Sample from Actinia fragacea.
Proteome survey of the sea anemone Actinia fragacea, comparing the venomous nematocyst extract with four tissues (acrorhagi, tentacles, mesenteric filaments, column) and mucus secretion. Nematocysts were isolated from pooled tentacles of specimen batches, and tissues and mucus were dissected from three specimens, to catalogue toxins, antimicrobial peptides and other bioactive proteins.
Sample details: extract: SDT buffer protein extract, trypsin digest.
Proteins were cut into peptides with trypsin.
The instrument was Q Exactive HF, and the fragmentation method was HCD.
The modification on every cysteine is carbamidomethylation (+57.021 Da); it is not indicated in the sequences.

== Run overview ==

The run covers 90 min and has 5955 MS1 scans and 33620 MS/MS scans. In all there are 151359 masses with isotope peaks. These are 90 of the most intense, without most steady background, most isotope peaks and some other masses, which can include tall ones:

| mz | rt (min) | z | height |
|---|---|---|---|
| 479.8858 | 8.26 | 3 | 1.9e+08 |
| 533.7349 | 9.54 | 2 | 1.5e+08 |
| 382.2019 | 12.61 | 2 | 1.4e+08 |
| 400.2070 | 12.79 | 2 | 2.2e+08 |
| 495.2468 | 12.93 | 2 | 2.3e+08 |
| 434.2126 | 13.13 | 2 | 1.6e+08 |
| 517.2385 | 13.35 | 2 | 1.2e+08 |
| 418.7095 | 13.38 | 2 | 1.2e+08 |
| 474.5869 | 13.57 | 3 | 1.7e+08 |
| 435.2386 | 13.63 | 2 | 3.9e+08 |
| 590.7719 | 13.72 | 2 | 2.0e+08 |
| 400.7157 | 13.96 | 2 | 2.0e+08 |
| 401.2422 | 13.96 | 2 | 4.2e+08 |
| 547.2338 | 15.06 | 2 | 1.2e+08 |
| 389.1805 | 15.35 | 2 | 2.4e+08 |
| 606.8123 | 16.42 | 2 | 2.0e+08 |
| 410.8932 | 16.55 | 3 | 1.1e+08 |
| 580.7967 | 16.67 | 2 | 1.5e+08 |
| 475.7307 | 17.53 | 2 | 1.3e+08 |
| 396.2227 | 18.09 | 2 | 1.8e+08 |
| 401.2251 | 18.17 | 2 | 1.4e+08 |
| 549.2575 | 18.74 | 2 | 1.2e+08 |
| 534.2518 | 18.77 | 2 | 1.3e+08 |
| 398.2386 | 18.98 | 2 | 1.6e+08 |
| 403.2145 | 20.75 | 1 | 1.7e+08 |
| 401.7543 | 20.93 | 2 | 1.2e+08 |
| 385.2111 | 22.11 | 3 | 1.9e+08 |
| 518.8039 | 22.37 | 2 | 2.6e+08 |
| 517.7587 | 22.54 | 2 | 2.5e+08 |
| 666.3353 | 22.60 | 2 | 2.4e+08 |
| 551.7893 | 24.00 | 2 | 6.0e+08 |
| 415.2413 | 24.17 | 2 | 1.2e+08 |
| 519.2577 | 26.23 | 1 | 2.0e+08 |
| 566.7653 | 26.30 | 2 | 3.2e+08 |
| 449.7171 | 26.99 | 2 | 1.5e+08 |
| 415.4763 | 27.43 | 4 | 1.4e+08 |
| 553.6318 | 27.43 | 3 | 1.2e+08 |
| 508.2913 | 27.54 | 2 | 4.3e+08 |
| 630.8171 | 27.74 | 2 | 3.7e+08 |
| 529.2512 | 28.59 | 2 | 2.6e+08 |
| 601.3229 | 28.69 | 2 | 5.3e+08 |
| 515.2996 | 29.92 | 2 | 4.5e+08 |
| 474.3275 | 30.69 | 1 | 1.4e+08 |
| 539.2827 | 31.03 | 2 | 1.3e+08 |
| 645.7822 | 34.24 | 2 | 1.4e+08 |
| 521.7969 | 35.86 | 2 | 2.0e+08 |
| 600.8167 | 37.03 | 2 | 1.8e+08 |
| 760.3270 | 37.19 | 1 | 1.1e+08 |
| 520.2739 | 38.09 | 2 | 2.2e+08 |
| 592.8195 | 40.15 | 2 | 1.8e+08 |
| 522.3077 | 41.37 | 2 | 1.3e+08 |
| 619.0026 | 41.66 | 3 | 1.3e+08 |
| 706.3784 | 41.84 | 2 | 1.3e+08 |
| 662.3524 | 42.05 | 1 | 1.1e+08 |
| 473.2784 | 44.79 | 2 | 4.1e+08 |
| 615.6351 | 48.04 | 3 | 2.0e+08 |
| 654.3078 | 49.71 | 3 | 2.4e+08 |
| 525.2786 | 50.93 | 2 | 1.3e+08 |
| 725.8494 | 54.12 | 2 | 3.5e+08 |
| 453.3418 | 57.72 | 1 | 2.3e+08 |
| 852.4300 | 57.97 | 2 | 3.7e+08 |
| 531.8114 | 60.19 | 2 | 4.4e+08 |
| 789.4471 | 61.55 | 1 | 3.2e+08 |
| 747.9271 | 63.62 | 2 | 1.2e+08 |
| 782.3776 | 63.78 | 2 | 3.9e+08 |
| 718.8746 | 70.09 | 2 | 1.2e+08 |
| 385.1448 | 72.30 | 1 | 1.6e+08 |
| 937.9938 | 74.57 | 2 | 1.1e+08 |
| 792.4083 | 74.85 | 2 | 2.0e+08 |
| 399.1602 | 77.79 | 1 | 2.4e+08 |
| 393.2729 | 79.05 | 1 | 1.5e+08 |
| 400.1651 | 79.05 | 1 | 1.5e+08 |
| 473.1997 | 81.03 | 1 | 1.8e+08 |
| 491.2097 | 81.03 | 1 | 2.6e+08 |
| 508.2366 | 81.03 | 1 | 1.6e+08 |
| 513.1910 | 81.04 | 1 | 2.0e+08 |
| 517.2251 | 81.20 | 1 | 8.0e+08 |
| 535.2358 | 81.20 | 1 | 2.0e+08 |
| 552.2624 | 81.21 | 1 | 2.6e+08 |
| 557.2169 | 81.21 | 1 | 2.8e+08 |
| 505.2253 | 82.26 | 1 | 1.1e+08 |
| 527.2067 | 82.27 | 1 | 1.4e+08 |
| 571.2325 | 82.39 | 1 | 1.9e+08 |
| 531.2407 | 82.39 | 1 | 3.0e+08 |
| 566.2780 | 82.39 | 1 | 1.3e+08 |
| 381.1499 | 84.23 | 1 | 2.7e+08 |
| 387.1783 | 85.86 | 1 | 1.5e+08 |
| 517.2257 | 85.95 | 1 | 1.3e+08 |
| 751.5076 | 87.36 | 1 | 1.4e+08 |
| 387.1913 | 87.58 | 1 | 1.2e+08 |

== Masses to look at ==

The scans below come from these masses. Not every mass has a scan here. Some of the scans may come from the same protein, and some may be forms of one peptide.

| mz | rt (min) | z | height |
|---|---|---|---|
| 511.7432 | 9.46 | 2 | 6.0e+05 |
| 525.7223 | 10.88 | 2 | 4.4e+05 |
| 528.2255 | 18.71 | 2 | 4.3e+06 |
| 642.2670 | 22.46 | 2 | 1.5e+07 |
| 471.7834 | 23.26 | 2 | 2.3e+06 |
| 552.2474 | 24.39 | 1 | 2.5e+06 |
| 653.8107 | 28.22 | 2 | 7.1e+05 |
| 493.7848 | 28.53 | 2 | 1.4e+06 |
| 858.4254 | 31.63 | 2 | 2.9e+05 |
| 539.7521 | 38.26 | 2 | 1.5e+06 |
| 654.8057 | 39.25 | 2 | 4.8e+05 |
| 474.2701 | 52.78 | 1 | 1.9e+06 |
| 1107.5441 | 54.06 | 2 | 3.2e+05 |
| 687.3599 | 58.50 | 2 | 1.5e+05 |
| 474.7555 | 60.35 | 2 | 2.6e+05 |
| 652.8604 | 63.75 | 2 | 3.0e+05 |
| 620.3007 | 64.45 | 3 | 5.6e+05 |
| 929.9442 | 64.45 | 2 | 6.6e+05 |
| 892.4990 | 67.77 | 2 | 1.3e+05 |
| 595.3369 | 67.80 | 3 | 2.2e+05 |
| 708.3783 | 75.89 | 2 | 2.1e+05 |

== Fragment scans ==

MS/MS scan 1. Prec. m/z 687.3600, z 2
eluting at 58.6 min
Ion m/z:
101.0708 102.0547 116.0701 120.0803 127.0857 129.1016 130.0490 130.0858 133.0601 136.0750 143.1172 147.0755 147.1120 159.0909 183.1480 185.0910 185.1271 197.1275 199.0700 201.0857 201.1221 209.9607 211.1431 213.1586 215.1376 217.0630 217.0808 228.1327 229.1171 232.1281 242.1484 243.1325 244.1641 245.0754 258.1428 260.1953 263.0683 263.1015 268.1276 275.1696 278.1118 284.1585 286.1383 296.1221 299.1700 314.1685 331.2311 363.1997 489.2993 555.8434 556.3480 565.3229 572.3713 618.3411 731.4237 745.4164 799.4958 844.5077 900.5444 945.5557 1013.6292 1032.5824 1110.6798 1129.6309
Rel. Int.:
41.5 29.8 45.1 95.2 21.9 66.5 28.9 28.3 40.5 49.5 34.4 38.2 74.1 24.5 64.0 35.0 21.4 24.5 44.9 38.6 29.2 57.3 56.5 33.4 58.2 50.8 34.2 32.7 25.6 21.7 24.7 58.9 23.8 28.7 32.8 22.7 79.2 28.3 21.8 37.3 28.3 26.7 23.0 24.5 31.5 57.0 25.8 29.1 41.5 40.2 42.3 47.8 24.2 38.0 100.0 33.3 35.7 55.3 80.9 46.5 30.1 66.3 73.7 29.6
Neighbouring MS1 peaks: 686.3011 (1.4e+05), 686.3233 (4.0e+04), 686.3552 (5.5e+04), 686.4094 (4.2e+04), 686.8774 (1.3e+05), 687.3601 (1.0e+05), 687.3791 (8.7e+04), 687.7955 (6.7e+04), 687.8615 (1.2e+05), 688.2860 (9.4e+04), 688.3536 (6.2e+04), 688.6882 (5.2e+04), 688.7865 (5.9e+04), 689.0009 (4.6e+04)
What it could be:
  EDPSTILETLQK (prob. 0.99)
From: Nesprin-1-like (LOC116308019, A0A6P8J3K3, Actinia tenebrosa)
What each peak is:
  101.0708 immonium Q
  102.0547 a1
  129.1016 y1-H2O
  130.0858 y1-NH3
  147.1120 y1
  217.0808 a2
  245.0754 b2
  258.1428 y2-NH3
  268.1276 internal PST-H2O
  275.1696 y2
  286.1383 internal PST
  489.2993 y4
  565.3229 y10²⁺
  618.3411 y5
  731.4237 y6
  844.5077 y7
  945.5557 y8
  1032.5824 y9
  1129.6309 y10

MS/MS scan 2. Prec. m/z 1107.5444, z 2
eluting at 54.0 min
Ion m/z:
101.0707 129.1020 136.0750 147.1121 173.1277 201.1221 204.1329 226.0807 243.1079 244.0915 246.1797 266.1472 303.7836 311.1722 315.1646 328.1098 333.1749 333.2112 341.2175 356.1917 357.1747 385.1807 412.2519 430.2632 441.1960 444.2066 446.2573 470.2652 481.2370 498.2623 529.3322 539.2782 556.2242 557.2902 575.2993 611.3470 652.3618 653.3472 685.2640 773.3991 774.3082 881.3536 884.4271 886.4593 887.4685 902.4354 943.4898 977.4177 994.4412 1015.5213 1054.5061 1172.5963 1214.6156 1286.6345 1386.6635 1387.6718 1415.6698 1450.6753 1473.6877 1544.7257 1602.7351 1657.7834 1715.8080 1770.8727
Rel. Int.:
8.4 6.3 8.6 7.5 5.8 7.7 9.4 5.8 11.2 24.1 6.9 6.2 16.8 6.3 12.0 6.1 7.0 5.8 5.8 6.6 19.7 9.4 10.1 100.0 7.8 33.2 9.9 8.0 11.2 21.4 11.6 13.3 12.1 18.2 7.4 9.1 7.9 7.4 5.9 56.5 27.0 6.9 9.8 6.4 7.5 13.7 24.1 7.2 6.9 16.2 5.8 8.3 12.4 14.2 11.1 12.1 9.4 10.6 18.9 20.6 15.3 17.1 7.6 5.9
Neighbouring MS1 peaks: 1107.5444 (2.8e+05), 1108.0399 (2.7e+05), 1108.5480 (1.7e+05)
What it could be:
  AAQNLLESGDAQIEPTELEGK as its M+1 isotope (prob. 0.99)
From: Nesprin-1-like (LOC116308019, A0A6P8J3K3, Actinia tenebrosa)
What each peak is:
  101.0707 immonium Q
  129.1020 y1-H2O
  147.1121 y1
  204.1329 y2
  244.0915 internal GDA
  315.1646 y3-H2O
  333.1749 y3
  341.2175 internal NLL
  356.1917 internal QNL
  385.1807 b4
  446.2573 y4
  470.2652 a5
  481.2370 b5-NH3
  498.2623 b5
  557.2902 y5-H2O
  575.2993 y5
  611.3470 b6
  773.3991 y7
  884.4271 y8-H2O
  902.4354 y8
  1015.5213 y9
  1214.6156 y11
  1386.6635 y13
  1387.6718 y13 M+1
  1473.6877 y14
  1602.7351 y15
  1715.8080 y16

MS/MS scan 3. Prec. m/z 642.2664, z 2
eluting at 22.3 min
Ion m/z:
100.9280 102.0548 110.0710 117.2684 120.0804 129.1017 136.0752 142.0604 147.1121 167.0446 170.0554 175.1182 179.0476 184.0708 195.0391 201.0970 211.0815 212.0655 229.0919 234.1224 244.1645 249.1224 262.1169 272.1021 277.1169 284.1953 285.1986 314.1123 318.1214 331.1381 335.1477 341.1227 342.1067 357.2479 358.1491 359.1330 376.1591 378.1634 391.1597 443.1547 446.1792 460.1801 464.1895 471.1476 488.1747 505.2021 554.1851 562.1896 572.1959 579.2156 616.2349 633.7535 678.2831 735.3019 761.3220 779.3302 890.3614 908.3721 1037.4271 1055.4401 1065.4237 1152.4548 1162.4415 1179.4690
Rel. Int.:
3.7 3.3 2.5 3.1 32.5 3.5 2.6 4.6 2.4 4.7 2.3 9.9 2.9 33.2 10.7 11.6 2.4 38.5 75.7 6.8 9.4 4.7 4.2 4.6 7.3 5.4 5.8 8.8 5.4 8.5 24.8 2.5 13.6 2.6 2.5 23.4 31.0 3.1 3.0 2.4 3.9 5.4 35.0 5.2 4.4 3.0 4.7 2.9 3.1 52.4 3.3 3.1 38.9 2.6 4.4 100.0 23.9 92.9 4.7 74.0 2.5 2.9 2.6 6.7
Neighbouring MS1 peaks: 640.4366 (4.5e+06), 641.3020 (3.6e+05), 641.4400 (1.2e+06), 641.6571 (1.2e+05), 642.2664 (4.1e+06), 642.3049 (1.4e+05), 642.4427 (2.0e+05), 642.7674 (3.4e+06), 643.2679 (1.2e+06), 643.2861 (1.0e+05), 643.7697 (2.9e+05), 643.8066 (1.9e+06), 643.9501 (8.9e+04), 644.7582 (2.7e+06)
What it could be:
  NNFETVEDCR (prob. 0.65)
  NNFETVDECR (prob. 0.35)
From: Actinia tenebrosa protease inhibitors (A0A6P8HC43, Actinia tenebrosa), if the peptide is right
What each peak is for the leading candidate:
  102.0548 immonium E
  120.0804 immonium F
  175.1182 y1
  201.0970 a2
  211.0815 b2-H2O
  212.0655 b2-NH3
  229.0919 b2
  234.1224 internal NF-CO
  249.1224 internal FE-CO
  262.1169 internal NF
  277.1169 internal FE
  318.1214 y2-NH3
  335.1477 y2
  358.1491 b3-H2O
  359.1330 b3-NH3
  376.1591 b3
  378.1634 internal FET
  391.1597 internal NFE
  446.1792 y7-NH3²⁺
  488.1747 b4-NH3
  505.2021 b4
  562.1896 y4-NH3
  579.2156 y4
  633.7535 p-NH3²⁺
  678.2831 y5
  761.3220 y6-H2O
  779.3302 y6
  890.3614 y7-H2O
  908.3721 y7
  1037.4271 y8-H2O
  1055.4401 y8
  1152.4548 y9-NH3

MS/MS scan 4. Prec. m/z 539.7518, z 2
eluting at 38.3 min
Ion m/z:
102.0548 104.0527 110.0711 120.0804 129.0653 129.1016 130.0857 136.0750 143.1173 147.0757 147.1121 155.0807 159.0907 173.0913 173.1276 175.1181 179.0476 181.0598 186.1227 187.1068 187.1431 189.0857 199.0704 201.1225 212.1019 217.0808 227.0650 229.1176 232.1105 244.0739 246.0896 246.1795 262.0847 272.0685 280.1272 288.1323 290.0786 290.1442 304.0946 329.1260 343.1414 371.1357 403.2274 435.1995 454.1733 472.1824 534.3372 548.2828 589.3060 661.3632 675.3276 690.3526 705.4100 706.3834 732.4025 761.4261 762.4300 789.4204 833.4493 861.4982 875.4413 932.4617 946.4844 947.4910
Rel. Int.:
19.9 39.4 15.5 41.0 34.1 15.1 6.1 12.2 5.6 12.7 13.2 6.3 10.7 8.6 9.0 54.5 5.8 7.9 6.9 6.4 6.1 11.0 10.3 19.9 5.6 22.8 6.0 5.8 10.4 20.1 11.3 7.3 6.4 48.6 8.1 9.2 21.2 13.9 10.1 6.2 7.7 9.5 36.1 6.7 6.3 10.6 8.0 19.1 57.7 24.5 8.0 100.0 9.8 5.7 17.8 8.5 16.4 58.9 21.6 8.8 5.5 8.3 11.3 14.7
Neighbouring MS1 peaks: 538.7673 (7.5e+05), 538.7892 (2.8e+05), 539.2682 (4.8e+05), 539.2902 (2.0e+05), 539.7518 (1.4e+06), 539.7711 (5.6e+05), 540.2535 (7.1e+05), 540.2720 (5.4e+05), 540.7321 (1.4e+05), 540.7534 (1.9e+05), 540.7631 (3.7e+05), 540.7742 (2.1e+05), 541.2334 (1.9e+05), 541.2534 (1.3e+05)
What it could be:
  ECVTWLDR (prob. 0.99)
From: Nesprin-1-like (LOC116308019, A0A6P8J3K3, Actinia tenebrosa)
What each peak is:
  102.0548 a1
  159.0907 immonium W
  173.1276 internal VT-CO
  175.1181 y1
  201.1225 internal VT
  229.1176 internal LD
  262.0847 a2
  272.0685 b2-H2O
  288.1323 internal TW
  290.0786 b2
  290.1442 y2
  371.1357 b3-H2O
  403.2274 y3
  472.1824 b4-H2O
  589.3060 y4
  690.3526 y5
  789.4204 y6

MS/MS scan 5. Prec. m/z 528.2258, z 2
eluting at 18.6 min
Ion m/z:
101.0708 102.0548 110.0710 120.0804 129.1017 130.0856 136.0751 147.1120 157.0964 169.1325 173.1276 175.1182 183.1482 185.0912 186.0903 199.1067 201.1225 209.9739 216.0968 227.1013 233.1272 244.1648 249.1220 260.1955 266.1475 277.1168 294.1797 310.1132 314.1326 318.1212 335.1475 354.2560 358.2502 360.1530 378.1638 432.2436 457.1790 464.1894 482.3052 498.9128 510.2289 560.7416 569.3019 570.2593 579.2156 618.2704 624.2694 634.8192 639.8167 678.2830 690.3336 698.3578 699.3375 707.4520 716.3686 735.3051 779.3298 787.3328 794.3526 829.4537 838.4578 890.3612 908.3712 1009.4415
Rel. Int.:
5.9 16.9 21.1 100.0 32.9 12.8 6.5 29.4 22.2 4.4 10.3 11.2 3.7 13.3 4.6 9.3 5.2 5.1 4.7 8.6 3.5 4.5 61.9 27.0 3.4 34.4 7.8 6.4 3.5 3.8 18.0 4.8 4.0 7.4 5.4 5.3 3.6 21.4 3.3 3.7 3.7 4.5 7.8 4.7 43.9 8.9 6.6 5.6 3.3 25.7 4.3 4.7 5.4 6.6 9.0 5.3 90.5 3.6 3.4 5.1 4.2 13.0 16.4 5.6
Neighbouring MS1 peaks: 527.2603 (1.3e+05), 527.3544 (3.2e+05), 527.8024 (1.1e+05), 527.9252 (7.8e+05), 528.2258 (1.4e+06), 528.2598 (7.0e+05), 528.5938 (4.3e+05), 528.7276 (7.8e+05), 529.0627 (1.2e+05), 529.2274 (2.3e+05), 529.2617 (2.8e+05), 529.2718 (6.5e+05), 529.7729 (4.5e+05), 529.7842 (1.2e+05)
What it could be:
  FETVEDCR (prob. 0.98)
From: Actinia tenebrosa protease inhibitors (A0A6P8HC43, Actinia tenebrosa)
What each peak is:
  102.0548 immonium E
  120.0804 immonium F
  173.1276 internal TV-CO
  175.1182 y1
  201.1225 internal TV
  249.1220 a2
  277.1168 b2
  318.1212 y2-NH3
  335.1475 y2
  360.1530 b3-H2O
  378.1638 b3
  579.2156 y4
  678.2830 y5
  779.3298 y6
  890.3612 y7-H2O
  908.3712 y7

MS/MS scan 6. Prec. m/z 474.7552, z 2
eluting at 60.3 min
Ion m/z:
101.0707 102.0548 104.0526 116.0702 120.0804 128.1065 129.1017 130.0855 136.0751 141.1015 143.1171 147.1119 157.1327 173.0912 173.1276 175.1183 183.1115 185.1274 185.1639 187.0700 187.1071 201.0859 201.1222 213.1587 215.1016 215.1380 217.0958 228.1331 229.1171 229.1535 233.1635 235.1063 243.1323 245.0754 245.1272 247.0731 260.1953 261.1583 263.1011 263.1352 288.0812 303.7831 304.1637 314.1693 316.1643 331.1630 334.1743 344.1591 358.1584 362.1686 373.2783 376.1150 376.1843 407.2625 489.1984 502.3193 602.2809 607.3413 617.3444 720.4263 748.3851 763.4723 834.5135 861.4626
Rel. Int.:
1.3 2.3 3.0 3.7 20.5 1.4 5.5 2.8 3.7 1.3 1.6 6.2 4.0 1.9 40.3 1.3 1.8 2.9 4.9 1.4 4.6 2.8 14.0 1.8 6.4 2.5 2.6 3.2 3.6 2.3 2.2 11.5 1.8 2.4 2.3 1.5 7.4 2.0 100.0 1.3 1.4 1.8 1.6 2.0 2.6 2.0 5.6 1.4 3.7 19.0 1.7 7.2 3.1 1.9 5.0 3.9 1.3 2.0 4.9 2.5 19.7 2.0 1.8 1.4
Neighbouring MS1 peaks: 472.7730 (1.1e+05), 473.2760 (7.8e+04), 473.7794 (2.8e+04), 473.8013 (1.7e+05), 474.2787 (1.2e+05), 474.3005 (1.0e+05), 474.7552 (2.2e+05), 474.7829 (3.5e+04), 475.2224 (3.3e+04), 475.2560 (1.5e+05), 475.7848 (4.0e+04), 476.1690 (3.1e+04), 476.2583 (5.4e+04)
What it could be:
  SLMDELLK (prob. 0.98)
From: Nesprin-1-like (LOC116308019, A0A6P8J3K3, Actinia tenebrosa)
What each peak is:
  102.0548 immonium E
  104.0526 immonium M
  129.1017 y1-H2O
  130.0855 y1-NH3
  147.1119 y1
  173.1276 a2
  183.1115 b2-H2O
  201.1222 b2
  260.1953 y2
  304.1637 a3
  358.1584 internal DEL
  373.2783 y3
  376.1150 internal MDE
  489.1984 internal LMDE
  502.3193 y4
  617.3444 y5
  748.3851 y6
  861.4626 y7

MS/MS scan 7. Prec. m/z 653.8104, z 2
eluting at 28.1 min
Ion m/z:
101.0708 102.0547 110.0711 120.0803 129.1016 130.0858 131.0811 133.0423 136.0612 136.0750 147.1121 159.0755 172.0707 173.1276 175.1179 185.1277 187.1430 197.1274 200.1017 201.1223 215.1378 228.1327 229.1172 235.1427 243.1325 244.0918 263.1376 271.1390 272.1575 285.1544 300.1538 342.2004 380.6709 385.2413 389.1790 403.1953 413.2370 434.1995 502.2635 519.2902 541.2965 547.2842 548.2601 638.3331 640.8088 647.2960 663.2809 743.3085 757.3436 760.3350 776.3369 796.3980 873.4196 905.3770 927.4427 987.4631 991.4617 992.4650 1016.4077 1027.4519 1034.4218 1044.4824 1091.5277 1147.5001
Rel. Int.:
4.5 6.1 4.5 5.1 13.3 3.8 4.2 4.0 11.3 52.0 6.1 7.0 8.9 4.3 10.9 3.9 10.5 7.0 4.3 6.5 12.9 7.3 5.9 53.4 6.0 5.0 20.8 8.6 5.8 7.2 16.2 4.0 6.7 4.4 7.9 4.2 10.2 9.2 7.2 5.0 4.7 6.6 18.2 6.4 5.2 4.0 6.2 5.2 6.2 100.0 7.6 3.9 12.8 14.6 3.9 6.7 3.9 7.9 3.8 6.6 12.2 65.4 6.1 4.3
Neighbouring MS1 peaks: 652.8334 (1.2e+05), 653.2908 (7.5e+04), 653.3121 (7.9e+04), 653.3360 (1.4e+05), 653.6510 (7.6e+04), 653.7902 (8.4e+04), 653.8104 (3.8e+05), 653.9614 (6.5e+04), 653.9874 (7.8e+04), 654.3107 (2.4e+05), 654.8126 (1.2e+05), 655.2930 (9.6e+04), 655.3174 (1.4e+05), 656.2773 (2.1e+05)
What it could be:
  YVGNLPDNCVR (prob. 0.99)
From: RNA-binding protein lark-like isoform X1 (LOC116299349, A0A6P8I5L5, Actinia tenebrosa)
What each peak is:
  133.0423 immonium C(cam)
  136.0750 immonium Y
  172.0707 internal GN
  175.1179 y1
  228.1327 internal NL
  235.1427 a2
  263.1376 b2
  271.1390 internal VGN
  285.1544 internal GNL
  380.6709 y6²⁺
  434.1995 b4
  519.2902 a5
  547.2842 b5
  548.2601 y4
  663.2809 y5
  743.3085 y6-NH3
  760.3350 y6
  987.4631 y8
  1016.4077 b9-NH3
  1027.4519 y9-NH3
  1044.4824 y9

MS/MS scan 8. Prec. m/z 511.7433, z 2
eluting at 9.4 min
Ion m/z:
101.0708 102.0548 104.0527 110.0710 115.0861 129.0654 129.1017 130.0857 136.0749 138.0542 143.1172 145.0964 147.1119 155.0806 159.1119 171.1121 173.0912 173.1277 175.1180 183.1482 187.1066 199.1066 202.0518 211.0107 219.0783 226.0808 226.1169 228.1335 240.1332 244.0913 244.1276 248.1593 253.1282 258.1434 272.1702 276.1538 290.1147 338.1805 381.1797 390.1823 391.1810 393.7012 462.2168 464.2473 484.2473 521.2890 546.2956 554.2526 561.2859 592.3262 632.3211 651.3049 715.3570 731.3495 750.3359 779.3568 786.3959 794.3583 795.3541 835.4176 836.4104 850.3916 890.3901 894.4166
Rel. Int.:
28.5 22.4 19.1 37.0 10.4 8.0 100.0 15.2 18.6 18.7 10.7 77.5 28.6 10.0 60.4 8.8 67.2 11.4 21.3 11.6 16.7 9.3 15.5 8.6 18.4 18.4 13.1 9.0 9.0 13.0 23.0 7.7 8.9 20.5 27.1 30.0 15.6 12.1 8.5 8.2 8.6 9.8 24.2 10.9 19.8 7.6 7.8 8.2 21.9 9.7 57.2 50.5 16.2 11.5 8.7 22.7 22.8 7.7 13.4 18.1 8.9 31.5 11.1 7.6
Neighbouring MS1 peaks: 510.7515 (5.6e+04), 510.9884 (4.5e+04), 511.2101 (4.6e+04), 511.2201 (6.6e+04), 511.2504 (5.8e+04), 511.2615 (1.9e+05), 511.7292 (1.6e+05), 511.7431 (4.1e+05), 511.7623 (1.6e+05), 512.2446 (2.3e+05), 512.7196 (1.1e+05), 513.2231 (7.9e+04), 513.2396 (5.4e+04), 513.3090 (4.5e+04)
What it could be:
  TAAM[Oxidation]AVADEK (prob. 0.99)
From: peptidylprolyl isomerase (LOC116303842, A0A6P8ISL5, Actinia tenebrosa)
What each peak is:
  102.0548 immonium E
  104.0527 immonium M
  129.1017 y1-H2O
  130.0857 y1-NH3
  145.0964 a2
  147.1119 y1
  155.0806 b2-H2O
  173.0912 b2
  226.1169 b3-H2O
  244.1276 b3
  258.1434 y2-H2O
  276.1538 y2
  290.1147 internal AAM[Oxidation]
  381.1797 y7-H2O²⁺
  390.1823 y7²⁺
  391.1810 y3
  462.2168 y4
  561.2859 y5
  632.3211 y6
  715.3570 y7-CH4SO
  779.3568 y7
  786.3959 y8-CH4SO
  850.3916 y8

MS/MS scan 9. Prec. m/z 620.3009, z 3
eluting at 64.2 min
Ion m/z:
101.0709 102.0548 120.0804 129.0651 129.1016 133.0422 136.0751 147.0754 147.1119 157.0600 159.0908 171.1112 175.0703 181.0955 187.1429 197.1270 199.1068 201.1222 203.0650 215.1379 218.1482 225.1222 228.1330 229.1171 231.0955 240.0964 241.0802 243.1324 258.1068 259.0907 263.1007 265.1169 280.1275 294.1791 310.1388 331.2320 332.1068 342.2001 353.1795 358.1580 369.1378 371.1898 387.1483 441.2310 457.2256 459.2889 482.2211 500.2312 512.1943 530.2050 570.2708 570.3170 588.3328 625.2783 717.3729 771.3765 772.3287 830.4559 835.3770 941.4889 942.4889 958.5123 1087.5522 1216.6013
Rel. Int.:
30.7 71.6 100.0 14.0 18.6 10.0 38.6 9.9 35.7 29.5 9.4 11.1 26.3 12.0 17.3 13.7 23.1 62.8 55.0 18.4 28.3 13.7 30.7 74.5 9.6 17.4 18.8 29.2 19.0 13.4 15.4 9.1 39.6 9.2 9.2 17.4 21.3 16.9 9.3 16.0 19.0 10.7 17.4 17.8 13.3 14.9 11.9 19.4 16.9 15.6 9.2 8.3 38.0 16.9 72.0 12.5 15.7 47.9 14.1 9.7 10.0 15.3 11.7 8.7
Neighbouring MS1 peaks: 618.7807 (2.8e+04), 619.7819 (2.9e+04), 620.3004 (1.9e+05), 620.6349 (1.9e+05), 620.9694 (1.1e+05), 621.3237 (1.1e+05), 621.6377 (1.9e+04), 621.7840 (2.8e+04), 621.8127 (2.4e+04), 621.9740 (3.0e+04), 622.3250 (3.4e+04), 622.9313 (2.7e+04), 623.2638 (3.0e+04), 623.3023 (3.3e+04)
What it could be:
  SDEPTLEEQLEEQLAK (prob. 0.99)
From: peptidylprolyl isomerase (LOC116303842, A0A6P8ISL5, Actinia tenebrosa)
What each peak is:
  101.0709 immonium Q
  102.0548 immonium E
  129.1016 y1-H2O
  147.1119 y1
  175.0703 a2
  201.1222 y2-NH3
  203.0650 b2
  218.1482 y2
  331.2320 y3
  332.1068 b3
  353.1795 internal EQL-H2O
  369.1378 internal EEQ-H2O
  371.1898 internal EQL
  387.1483 internal EEQ
  441.2310 internal EPTL
  459.2889 y4
  500.2312 internal LEEQ
  512.1943 b5-H2O
  530.2050 b5
  570.2708 internal PTLEE
  570.3170 y5-H2O
  588.3328 y5
  625.2783 b6-H2O
  717.3729 y6
  772.3287 b7
  830.4559 y7
  941.4889 y8-NH3
  942.4889 y8-NH3 M+1
  958.5123 y8
  1087.5522 y9
  1216.6013 y10

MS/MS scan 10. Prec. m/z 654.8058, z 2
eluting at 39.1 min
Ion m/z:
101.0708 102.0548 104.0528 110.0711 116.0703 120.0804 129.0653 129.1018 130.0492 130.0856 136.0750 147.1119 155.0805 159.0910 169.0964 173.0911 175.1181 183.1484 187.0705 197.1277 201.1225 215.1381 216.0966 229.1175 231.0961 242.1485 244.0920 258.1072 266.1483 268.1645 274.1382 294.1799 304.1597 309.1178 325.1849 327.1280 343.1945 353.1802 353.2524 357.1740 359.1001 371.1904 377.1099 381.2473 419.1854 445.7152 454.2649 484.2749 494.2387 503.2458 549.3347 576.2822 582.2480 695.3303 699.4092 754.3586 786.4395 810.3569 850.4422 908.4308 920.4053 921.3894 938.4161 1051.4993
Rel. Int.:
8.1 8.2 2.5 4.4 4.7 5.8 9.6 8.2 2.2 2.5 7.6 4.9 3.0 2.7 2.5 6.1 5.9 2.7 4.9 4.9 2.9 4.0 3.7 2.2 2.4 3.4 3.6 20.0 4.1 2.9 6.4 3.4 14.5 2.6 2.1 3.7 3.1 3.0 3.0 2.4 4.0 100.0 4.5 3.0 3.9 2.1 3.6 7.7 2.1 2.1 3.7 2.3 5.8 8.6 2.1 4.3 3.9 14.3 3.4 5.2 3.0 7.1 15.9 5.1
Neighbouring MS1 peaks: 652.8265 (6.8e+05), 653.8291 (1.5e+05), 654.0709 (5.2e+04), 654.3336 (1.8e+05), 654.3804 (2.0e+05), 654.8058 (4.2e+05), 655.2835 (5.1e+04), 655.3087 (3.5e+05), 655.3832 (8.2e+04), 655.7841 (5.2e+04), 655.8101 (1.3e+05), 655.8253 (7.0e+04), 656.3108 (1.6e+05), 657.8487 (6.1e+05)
What it could be:
  AGEIQDLYDER (prob. 0.99)
From: Nesprin-1-like (LOC116308019, A0A6P8J3K3, Actinia tenebrosa)
What each peak is:
  101.0708 a2
  102.0548 immonium E
  129.0653 b2
  136.0750 immonium Y
  175.1181 y1
  187.0705 internal GE
  201.1225 internal DL-CO
  216.0966 internal QD-CO
  229.1175 internal DL
  242.1485 internal IQ
  244.0920 internal QD
  258.1072 b3
  304.1597 y2
  343.1945 a4
  353.1802 b4-H2O
  357.1740 internal IQD
  371.1904 b4
  419.1854 y3
  582.2480 y4
  695.3303 y5
  810.3569 y6
  920.4053 y7-H2O
  921.3894 y7-NH3
  938.4161 y7
  1051.4993 y8

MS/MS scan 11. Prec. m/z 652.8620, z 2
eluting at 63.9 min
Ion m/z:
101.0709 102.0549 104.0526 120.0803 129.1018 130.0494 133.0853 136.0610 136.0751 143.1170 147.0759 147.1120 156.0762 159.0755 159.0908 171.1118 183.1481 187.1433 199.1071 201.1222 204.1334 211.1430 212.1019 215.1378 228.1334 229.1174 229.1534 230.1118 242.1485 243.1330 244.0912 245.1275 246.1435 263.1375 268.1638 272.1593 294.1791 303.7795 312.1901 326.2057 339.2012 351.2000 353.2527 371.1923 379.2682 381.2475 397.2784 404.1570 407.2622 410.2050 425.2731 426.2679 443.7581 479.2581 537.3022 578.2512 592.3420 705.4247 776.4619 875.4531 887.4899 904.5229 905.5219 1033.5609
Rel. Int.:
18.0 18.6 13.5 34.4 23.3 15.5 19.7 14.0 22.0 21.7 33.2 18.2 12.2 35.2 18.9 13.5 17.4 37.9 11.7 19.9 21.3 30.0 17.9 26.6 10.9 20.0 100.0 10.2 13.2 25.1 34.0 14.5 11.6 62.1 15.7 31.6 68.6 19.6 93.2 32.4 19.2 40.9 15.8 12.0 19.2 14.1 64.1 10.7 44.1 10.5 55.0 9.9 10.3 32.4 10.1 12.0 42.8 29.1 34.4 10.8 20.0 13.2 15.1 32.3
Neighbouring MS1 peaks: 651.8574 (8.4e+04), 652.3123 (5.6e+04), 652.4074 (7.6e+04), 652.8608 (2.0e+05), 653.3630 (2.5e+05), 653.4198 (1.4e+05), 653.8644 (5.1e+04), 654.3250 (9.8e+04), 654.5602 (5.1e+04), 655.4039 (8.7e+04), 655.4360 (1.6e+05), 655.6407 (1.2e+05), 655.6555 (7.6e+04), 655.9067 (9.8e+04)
What it could be:
  TGLEQALLQFGK (prob. 0.99)
From: Nesprin-1-like (LOC116308019, A0A6P8J3K3, Actinia tenebrosa)
What each peak is:
  101.0709 immonium Q
  102.0549 immonium E
  120.0803 immonium F
  129.1018 y1-H2O
  147.1120 y1
  159.0755 b2
  204.1334 y2
  272.1593 b3
  351.2000 y3
  371.1923 internal LEQ
  426.2679 internal QALL
  479.2581 y4
  592.3420 y5
  705.4247 y6
  776.4619 y7
  887.4899 y8-NH3
  904.5229 y8
  905.5219 y8 M+1
  1033.5609 y9

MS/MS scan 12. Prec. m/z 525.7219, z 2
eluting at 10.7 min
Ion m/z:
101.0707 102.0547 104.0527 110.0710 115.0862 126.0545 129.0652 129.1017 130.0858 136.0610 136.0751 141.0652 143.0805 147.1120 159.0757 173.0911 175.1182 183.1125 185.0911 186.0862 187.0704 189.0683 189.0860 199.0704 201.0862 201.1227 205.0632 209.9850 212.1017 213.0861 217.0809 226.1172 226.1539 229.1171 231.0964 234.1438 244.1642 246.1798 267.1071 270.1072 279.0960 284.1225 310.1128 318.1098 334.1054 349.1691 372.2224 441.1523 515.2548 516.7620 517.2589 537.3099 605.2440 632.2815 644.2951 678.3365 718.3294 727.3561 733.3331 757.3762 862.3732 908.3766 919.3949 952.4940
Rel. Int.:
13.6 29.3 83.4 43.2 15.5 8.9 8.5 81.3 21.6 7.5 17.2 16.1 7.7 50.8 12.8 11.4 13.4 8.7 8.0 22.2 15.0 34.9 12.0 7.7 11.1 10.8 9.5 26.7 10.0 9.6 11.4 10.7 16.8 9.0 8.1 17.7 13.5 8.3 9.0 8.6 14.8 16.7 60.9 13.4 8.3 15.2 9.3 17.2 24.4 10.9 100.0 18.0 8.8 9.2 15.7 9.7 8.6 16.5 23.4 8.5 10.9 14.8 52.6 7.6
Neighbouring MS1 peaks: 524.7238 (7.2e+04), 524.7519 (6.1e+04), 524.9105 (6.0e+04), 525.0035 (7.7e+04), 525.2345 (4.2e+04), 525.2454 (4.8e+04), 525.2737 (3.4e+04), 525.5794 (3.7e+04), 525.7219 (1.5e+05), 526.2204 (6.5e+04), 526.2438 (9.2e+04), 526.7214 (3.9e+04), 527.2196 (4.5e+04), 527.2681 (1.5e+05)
What it could be:
  MGETDPADSK (prob. 0.99)
From: Nucleoside diphosphate kinase (LOC116296968, A0A6P8I8H1, Actinia tenebrosa)
What each peak is:
  102.0547 immonium E
  104.0527 immonium M
  129.1017 y1-H2O
  130.0858 y1-NH3
  147.1120 y1
  189.0683 b2
  234.1438 y2
  284.1225 internal DPA
  318.1098 b3
  349.1691 y3
  517.2589 y5
  632.2815 y6
  733.3331 y7
  862.3732 y8
  919.3949 y9

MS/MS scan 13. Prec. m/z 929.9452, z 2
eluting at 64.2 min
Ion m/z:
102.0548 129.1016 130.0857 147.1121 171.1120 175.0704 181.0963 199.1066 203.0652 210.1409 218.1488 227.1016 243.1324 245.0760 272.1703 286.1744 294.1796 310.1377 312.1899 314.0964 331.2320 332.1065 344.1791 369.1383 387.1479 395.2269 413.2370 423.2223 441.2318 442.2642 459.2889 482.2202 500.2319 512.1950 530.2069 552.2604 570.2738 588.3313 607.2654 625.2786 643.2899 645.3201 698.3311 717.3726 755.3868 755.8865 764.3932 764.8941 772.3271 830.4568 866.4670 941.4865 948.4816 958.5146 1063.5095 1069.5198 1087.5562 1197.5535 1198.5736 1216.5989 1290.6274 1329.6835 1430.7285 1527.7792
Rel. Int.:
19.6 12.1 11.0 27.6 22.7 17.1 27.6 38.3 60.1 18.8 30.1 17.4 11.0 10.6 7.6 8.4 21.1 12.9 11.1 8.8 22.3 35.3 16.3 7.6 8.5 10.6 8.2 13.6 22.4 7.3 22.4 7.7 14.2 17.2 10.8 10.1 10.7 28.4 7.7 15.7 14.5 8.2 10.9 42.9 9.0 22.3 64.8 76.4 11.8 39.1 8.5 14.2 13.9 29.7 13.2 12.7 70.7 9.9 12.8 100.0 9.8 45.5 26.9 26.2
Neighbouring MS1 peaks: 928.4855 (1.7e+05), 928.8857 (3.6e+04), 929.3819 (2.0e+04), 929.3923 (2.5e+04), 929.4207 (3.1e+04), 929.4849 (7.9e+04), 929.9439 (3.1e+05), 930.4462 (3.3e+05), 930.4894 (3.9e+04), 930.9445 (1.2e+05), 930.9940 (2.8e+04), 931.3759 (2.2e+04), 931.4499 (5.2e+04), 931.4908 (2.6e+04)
Same neutral mass as scan 9, at another charge and at about the same time. Recurring here: scan 9's y3, y4, y5, y6, y7, y8, y9 and y10.
What it could be:
  SDEPTLEEQLEEQLAK (prob. 0.99)
From: peptidylprolyl isomerase (LOC116303842, A0A6P8ISL5, Actinia tenebrosa)
What each peak is:
  102.0548 immonium E
  129.1016 y1-H2O
  130.0857 y1-NH3
  147.1121 y1
  171.1120 internal PT-CO
  175.0704 a2
  181.0963 internal PT-H2O
  199.1066 internal PT
  203.0652 b2
  218.1488 y2
  227.1016 internal EP
  243.1324 internal LE
  245.0760 internal DE
  294.1796 internal PTL-H2O
  312.1899 internal PTL
  314.0964 b3-H2O
  331.2320 y3
  332.1065 b3
  344.1791 internal TLE
  369.1383 internal EEQ-H2O
  387.1479 internal EEQ
  441.2318 internal EPTL
  442.2642 y4-NH3
  459.2889 y4
  500.2319 internal LEEQ
  512.1950 b5-H2O
  530.2069 b5
  570.2738 internal PTLEE
  588.3313 y5
  625.2786 b6-H2O
  643.2899 b6
  698.3311 internal PTLEEQ
  717.3726 y6
  755.3868 y13-H2O²⁺
  755.8865 y13-NH3²⁺
  764.3932 y13²⁺
  764.8941 y13²⁺ M+1
  772.3271 b7
  830.4568 y7
  941.4865 y8-NH3
  958.5146 y8
  1087.5562 y9
  1216.5989 y10
  1329.6835 y11
  1430.7285 y12
  1527.7792 y13

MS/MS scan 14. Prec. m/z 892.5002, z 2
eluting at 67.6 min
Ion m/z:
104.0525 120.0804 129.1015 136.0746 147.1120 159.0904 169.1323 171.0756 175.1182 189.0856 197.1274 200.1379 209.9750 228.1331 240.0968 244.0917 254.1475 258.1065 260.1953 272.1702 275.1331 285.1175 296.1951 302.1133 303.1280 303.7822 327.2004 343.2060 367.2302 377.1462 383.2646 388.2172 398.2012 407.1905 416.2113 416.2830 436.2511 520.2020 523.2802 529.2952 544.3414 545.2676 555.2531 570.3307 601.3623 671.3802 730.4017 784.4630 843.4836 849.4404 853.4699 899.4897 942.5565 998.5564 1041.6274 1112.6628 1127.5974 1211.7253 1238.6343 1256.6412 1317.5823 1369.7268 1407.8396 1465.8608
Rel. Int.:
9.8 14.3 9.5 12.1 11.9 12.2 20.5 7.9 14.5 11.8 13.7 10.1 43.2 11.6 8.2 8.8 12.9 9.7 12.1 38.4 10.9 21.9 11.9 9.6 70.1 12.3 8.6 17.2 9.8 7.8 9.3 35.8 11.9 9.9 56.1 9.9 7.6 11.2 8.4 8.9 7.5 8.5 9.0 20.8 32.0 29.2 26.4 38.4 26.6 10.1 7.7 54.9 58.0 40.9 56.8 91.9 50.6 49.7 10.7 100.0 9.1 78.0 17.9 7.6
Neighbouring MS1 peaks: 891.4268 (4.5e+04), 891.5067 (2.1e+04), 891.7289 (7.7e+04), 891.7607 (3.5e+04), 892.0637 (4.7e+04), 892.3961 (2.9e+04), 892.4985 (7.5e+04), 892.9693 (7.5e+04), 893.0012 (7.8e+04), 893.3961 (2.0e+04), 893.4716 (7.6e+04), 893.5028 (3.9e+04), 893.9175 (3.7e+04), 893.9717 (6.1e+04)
What it could be:
  MSTGPVVAVVLEGQGVIK (prob. 0.99)
From: Nucleoside diphosphate kinase (LOC116296968, A0A6P8I8H1, Actinia tenebrosa)
What each peak is:
  104.0525 immonium M
  129.1015 y1-H2O
  147.1120 y1
  254.1475 internal GPV
  260.1953 y2
  296.1951 internal PVV
  302.1133 b3-H2O
  367.2302 internal PVVA
  377.1462 b4
  383.2646 internal AVVL
  416.2830 y4
  544.3414 y5
  555.2531 b6-H2O
  601.3623 y6
  730.4017 y7
  843.4836 y8
  942.5565 y9
  1041.6274 y10
  1112.6628 y11
  1211.7253 y12
  1407.8396 y14

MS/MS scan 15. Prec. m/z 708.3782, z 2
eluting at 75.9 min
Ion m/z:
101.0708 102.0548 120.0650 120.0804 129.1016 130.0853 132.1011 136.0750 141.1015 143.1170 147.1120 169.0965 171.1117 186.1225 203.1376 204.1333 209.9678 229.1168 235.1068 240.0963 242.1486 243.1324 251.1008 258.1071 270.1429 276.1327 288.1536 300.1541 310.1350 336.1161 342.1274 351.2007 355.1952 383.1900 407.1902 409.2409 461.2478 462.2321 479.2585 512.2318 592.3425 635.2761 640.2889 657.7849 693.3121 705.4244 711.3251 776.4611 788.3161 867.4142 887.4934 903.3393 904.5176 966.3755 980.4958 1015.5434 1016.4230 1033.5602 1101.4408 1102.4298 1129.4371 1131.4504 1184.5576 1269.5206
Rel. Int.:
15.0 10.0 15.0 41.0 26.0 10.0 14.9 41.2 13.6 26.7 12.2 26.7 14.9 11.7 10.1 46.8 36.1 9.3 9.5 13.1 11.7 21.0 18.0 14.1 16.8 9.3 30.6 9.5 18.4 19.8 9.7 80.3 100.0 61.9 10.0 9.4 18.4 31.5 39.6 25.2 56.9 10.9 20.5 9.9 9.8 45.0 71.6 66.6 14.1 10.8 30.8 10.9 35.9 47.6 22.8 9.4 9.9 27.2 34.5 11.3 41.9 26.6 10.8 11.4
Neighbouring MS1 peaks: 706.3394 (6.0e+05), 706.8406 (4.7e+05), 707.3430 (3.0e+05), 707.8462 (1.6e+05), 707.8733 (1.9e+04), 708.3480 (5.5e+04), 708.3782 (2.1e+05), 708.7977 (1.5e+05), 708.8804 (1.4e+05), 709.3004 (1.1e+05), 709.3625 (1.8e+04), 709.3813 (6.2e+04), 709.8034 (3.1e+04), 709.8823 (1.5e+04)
Compared with scan 11, the neutral mass is about 111.03 Da heavier. Recurring here: that scan's y2, y3, y4, y5, y6, y7, y8 and y9. Moved by the same mass: scan 11's b3 to 383.1900 (b4 here).
What it could be:
  [Gln->pyro-Glu]-QTGLEQALLQFGK (prob. 0.99)
From: Nesprin-1-like (LOC116308019, A0A6P8J3K3, Actinia tenebrosa)
What each peak is:
  101.0708 immonium Q
  102.0548 immonium E
  120.0804 immonium F
  129.1016 y1-H2O
  130.0853 y1-NH3
  143.1170 internal GL-CO
  147.1120 y1
  171.1117 internal GL
  186.1225 y2-H2O
  204.1333 y2
  240.0963 internal EQ-H2O
  242.1486 internal LQ
  243.1324 internal LE
  258.1071 internal EQ
  276.1327 internal QF
  300.1541 internal GLE
  351.2007 y3
  355.1952 a4
  383.1900 b4
  461.2478 y4-H2O
  462.2321 y4-NH3
  479.2585 y4
  512.2318 b5
  592.3425 y5
  640.2889 b6
  693.3121 b7-H2O
  705.4244 y6
  711.3251 b7
  776.4611 y7
  887.4934 y8-NH3
  904.5176 y8
  1015.5434 y9-H2O
  1033.5602 y9

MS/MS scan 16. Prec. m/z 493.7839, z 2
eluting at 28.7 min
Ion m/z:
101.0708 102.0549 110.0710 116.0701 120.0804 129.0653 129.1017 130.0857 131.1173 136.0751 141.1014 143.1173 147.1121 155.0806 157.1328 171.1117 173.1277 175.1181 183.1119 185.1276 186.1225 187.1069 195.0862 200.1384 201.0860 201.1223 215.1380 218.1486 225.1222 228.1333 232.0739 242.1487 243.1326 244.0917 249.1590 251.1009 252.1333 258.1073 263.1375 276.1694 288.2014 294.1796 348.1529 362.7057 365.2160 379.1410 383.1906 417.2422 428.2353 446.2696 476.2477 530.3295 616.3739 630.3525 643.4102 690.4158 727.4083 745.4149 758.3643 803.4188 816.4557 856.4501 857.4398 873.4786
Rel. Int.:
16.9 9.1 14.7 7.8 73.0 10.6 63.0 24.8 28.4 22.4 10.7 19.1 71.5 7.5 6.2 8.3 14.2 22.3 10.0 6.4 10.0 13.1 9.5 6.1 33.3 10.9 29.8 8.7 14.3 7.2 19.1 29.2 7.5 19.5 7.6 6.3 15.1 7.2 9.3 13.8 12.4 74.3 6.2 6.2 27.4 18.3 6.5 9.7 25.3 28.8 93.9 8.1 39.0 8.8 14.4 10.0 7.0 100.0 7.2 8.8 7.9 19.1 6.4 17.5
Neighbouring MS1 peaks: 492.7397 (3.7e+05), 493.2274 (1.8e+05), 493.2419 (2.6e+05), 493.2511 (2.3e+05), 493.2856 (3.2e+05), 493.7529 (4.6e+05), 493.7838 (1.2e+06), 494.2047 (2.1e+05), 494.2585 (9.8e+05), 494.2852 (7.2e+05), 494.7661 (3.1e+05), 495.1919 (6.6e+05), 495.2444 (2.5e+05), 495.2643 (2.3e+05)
What it could be:
  IQEGISALR (prob. 0.99)
From: Nesprin-1-like (LOC116308019, A0A6P8J3K3, Actinia tenebrosa)
What each peak is:
  101.0708 immonium Q
  102.0549 immonium E
  175.1181 y1
  225.1222 b2-NH3
  242.1487 b2
  288.2014 y2
  428.2353 y8-H2O²⁺
  446.2696 y4
  616.3739 y6
  727.4083 y7-H2O
  745.4149 y7
  856.4501 y8-NH3
  873.4786 y8

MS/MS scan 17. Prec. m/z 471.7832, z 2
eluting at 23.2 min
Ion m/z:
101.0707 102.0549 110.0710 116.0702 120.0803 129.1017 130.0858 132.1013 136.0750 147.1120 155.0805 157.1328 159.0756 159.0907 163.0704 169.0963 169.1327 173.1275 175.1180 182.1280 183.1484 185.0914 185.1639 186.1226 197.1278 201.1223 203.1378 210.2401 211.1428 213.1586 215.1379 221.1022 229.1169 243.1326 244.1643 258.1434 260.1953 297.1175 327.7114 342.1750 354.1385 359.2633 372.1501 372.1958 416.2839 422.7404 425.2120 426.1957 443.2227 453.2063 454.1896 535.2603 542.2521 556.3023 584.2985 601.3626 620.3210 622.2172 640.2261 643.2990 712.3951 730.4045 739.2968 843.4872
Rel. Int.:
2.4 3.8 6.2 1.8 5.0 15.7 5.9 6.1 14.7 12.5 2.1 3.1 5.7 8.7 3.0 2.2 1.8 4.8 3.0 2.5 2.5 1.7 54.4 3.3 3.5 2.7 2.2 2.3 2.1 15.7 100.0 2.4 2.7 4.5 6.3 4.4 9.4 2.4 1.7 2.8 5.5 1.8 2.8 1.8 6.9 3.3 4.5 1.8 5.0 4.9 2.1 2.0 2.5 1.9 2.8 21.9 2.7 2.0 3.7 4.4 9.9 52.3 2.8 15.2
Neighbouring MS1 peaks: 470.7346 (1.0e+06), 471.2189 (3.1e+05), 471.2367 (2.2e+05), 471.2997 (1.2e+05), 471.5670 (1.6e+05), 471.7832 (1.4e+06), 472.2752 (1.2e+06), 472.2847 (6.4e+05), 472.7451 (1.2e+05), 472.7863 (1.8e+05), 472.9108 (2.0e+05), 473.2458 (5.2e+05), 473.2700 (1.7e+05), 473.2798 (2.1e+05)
Relative to scan 14, the neutral mass is about 841.43 Da lighter. Shared peaks include that scan's y1, y2, y4, y6, y7 and y8.
What it could be:
  VLEGQGVIK (prob. 0.99)
From: Nucleoside diphosphate kinase (LOC116296968, A0A6P8I8H1, Actinia tenebrosa)
What each peak is:
  101.0707 immonium Q
  102.0549 immonium E
  129.1017 y1-H2O
  130.0858 y1-NH3
  147.1120 y1
  185.1639 a2
  213.1586 b2
  215.1379 internal LE-CO
  243.1326 internal LE
  260.1953 y2
  342.1750 internal GQGV
  359.2633 y3
  372.1501 internal EGQG
  416.2839 y4
  556.3023 a6
  584.2985 b6
  601.3626 y6
  712.3951 y7-H2O
  730.4045 y7
  843.4872 y8

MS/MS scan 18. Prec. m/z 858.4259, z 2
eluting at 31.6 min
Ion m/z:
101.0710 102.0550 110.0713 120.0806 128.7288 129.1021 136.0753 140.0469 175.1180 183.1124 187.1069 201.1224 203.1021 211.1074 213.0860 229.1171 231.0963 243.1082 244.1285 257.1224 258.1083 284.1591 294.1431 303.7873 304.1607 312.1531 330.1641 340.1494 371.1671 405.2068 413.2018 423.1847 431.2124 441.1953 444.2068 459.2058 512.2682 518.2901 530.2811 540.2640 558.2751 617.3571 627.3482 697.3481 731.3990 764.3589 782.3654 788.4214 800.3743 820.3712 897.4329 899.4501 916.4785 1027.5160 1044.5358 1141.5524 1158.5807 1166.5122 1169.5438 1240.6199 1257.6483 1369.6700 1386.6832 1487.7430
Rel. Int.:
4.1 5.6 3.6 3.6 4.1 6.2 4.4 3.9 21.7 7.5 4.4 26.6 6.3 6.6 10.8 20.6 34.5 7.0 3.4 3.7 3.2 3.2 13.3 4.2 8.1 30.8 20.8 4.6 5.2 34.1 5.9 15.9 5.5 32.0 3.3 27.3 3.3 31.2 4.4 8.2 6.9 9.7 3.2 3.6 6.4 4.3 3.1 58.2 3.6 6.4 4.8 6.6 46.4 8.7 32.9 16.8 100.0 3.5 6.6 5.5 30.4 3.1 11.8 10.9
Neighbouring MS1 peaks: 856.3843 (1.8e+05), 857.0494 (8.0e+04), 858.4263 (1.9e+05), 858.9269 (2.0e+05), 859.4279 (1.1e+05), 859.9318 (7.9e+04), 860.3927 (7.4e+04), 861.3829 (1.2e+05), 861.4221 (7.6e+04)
What it could be:
  EVTEVNQQGNVLTER (prob. 0.99)
From: Nesprin-1-like (LOC116308019, A0A6P8J3K3, Actinia tenebrosa)
What each peak is:
  101.0710 immonium Q
  102.0550 a1
  175.1180 y1
  201.1224 a2
  203.1021 internal TE-CO
  211.1074 b2-H2O
  213.0860 internal TE-H2O
  229.1171 b2
  231.0963 internal TE
  243.1082 internal NQ
  257.1224 internal QQ
  304.1607 y2
  312.1531 b3-H2O
  330.1641 b3
  371.1671 internal NQQ
  405.2068 y3
  431.2124 a4
  441.1953 b4-H2O
  444.2068 internal TEVN
  459.2058 b4
  518.2901 y4
  530.2811 a5
  540.2640 b5-H2O
  558.2751 b5
  617.3571 y5
  731.3990 y6
  782.3654 b7-H2O
  788.4214 y7
  800.3743 b7
  899.4501 y8-NH3
  916.4785 y8
  1027.5160 y9-NH3
  1044.5358 y9
  1141.5524 y10-NH3
  1158.5807 y10
  1240.6199 y11-NH3
  1257.6483 y11
  1369.6700 y12-NH3
  1386.6832 y12
  1487.7430 y13

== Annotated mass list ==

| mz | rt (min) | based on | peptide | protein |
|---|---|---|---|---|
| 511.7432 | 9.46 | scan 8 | TAAM[Oxidation]AVADEK | peptidylprolyl isomerase (A0A6P8ISL5) |
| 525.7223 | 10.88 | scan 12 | MGETDPADSK | Nucleoside diphosphate kinase (A0A6P8I8H1) |
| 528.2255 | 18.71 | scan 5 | FETVEDCR | Actinia tenebrosa protease inhibitors (A0A6P8HC43) |
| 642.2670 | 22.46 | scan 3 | NNFETVEDCR (uncertain) | Actinia tenebrosa protease inhibitors (A0A6P8HC43), if the peptide is right |
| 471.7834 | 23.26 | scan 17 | VLEGQGVIK | Nucleoside diphosphate kinase (A0A6P8I8H1) |
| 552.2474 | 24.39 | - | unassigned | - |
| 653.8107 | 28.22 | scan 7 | YVGNLPDNCVR | RNA-binding protein lark-like isoform X1 (A0A6P8I5L5) |
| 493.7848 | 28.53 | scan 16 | IQEGISALR | Nesprin-1-like (A0A6P8J3K3) |
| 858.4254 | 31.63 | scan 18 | EVTEVNQQGNVLTER | Nesprin-1-like (A0A6P8J3K3) |
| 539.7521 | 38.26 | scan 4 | ECVTWLDR | Nesprin-1-like (A0A6P8J3K3) |
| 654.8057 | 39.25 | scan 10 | AGEIQDLYDER | Nesprin-1-like (A0A6P8J3K3) |
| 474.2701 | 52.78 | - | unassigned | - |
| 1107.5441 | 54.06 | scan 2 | AAQNLLESGDAQIEPTELEGK as its M+1 isotope | Nesprin-1-like (A0A6P8J3K3) |
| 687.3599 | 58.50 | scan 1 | EDPSTILETLQK | Nesprin-1-like (A0A6P8J3K3) |
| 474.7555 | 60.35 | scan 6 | SLMDELLK | Nesprin-1-like (A0A6P8J3K3) |
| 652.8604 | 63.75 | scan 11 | TGLEQALLQFGK | Nesprin-1-like (A0A6P8J3K3) |
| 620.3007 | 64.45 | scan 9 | SDEPTLEEQLEEQLAK | peptidylprolyl isomerase (A0A6P8ISL5) |
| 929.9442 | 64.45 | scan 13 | SDEPTLEEQLEEQLAK | peptidylprolyl isomerase (A0A6P8ISL5) |
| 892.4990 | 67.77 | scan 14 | MSTGPVVAVVLEGQGVIK | Nucleoside diphosphate kinase (A0A6P8I8H1) |
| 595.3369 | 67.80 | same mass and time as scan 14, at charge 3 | MSTGPVVAVVLEGQGVIK | Nucleoside diphosphate kinase (A0A6P8I8H1) |
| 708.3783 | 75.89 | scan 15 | [Gln->pyro-Glu]-QTGLEQALLQFGK | Nesprin-1-like (A0A6P8J3K3) |

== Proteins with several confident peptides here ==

- Scans 1, 2, 4, 6, 10, 11, 15, 16 and 18: 9 peptides of Nesprin-1-like (LOC116308019, A0A6P8J3K3, Actinia tenebrosa). These scans cover residues 10965-10977, 11420-11427, 11452-11460, 11607-11617, 11791-11805, 11909-11929, 12092-12103 and 12508-12515 of its 13081 residues.
- Scans 8, 9 and 13: 2 peptides of peptidylprolyl isomerase (LOC116303842, A0A6P8ISL5, Actinia tenebrosa). These scans cover residues 75-90 and 92-101 of its 235 residues.
- Scans 12, 14 and 17: 3 peptides of Nucleoside diphosphate kinase (LOC116296968, A0A6P8I8H1, Actinia tenebrosa). These scans cover residues 69-86 and 92-101 of its 151 residues.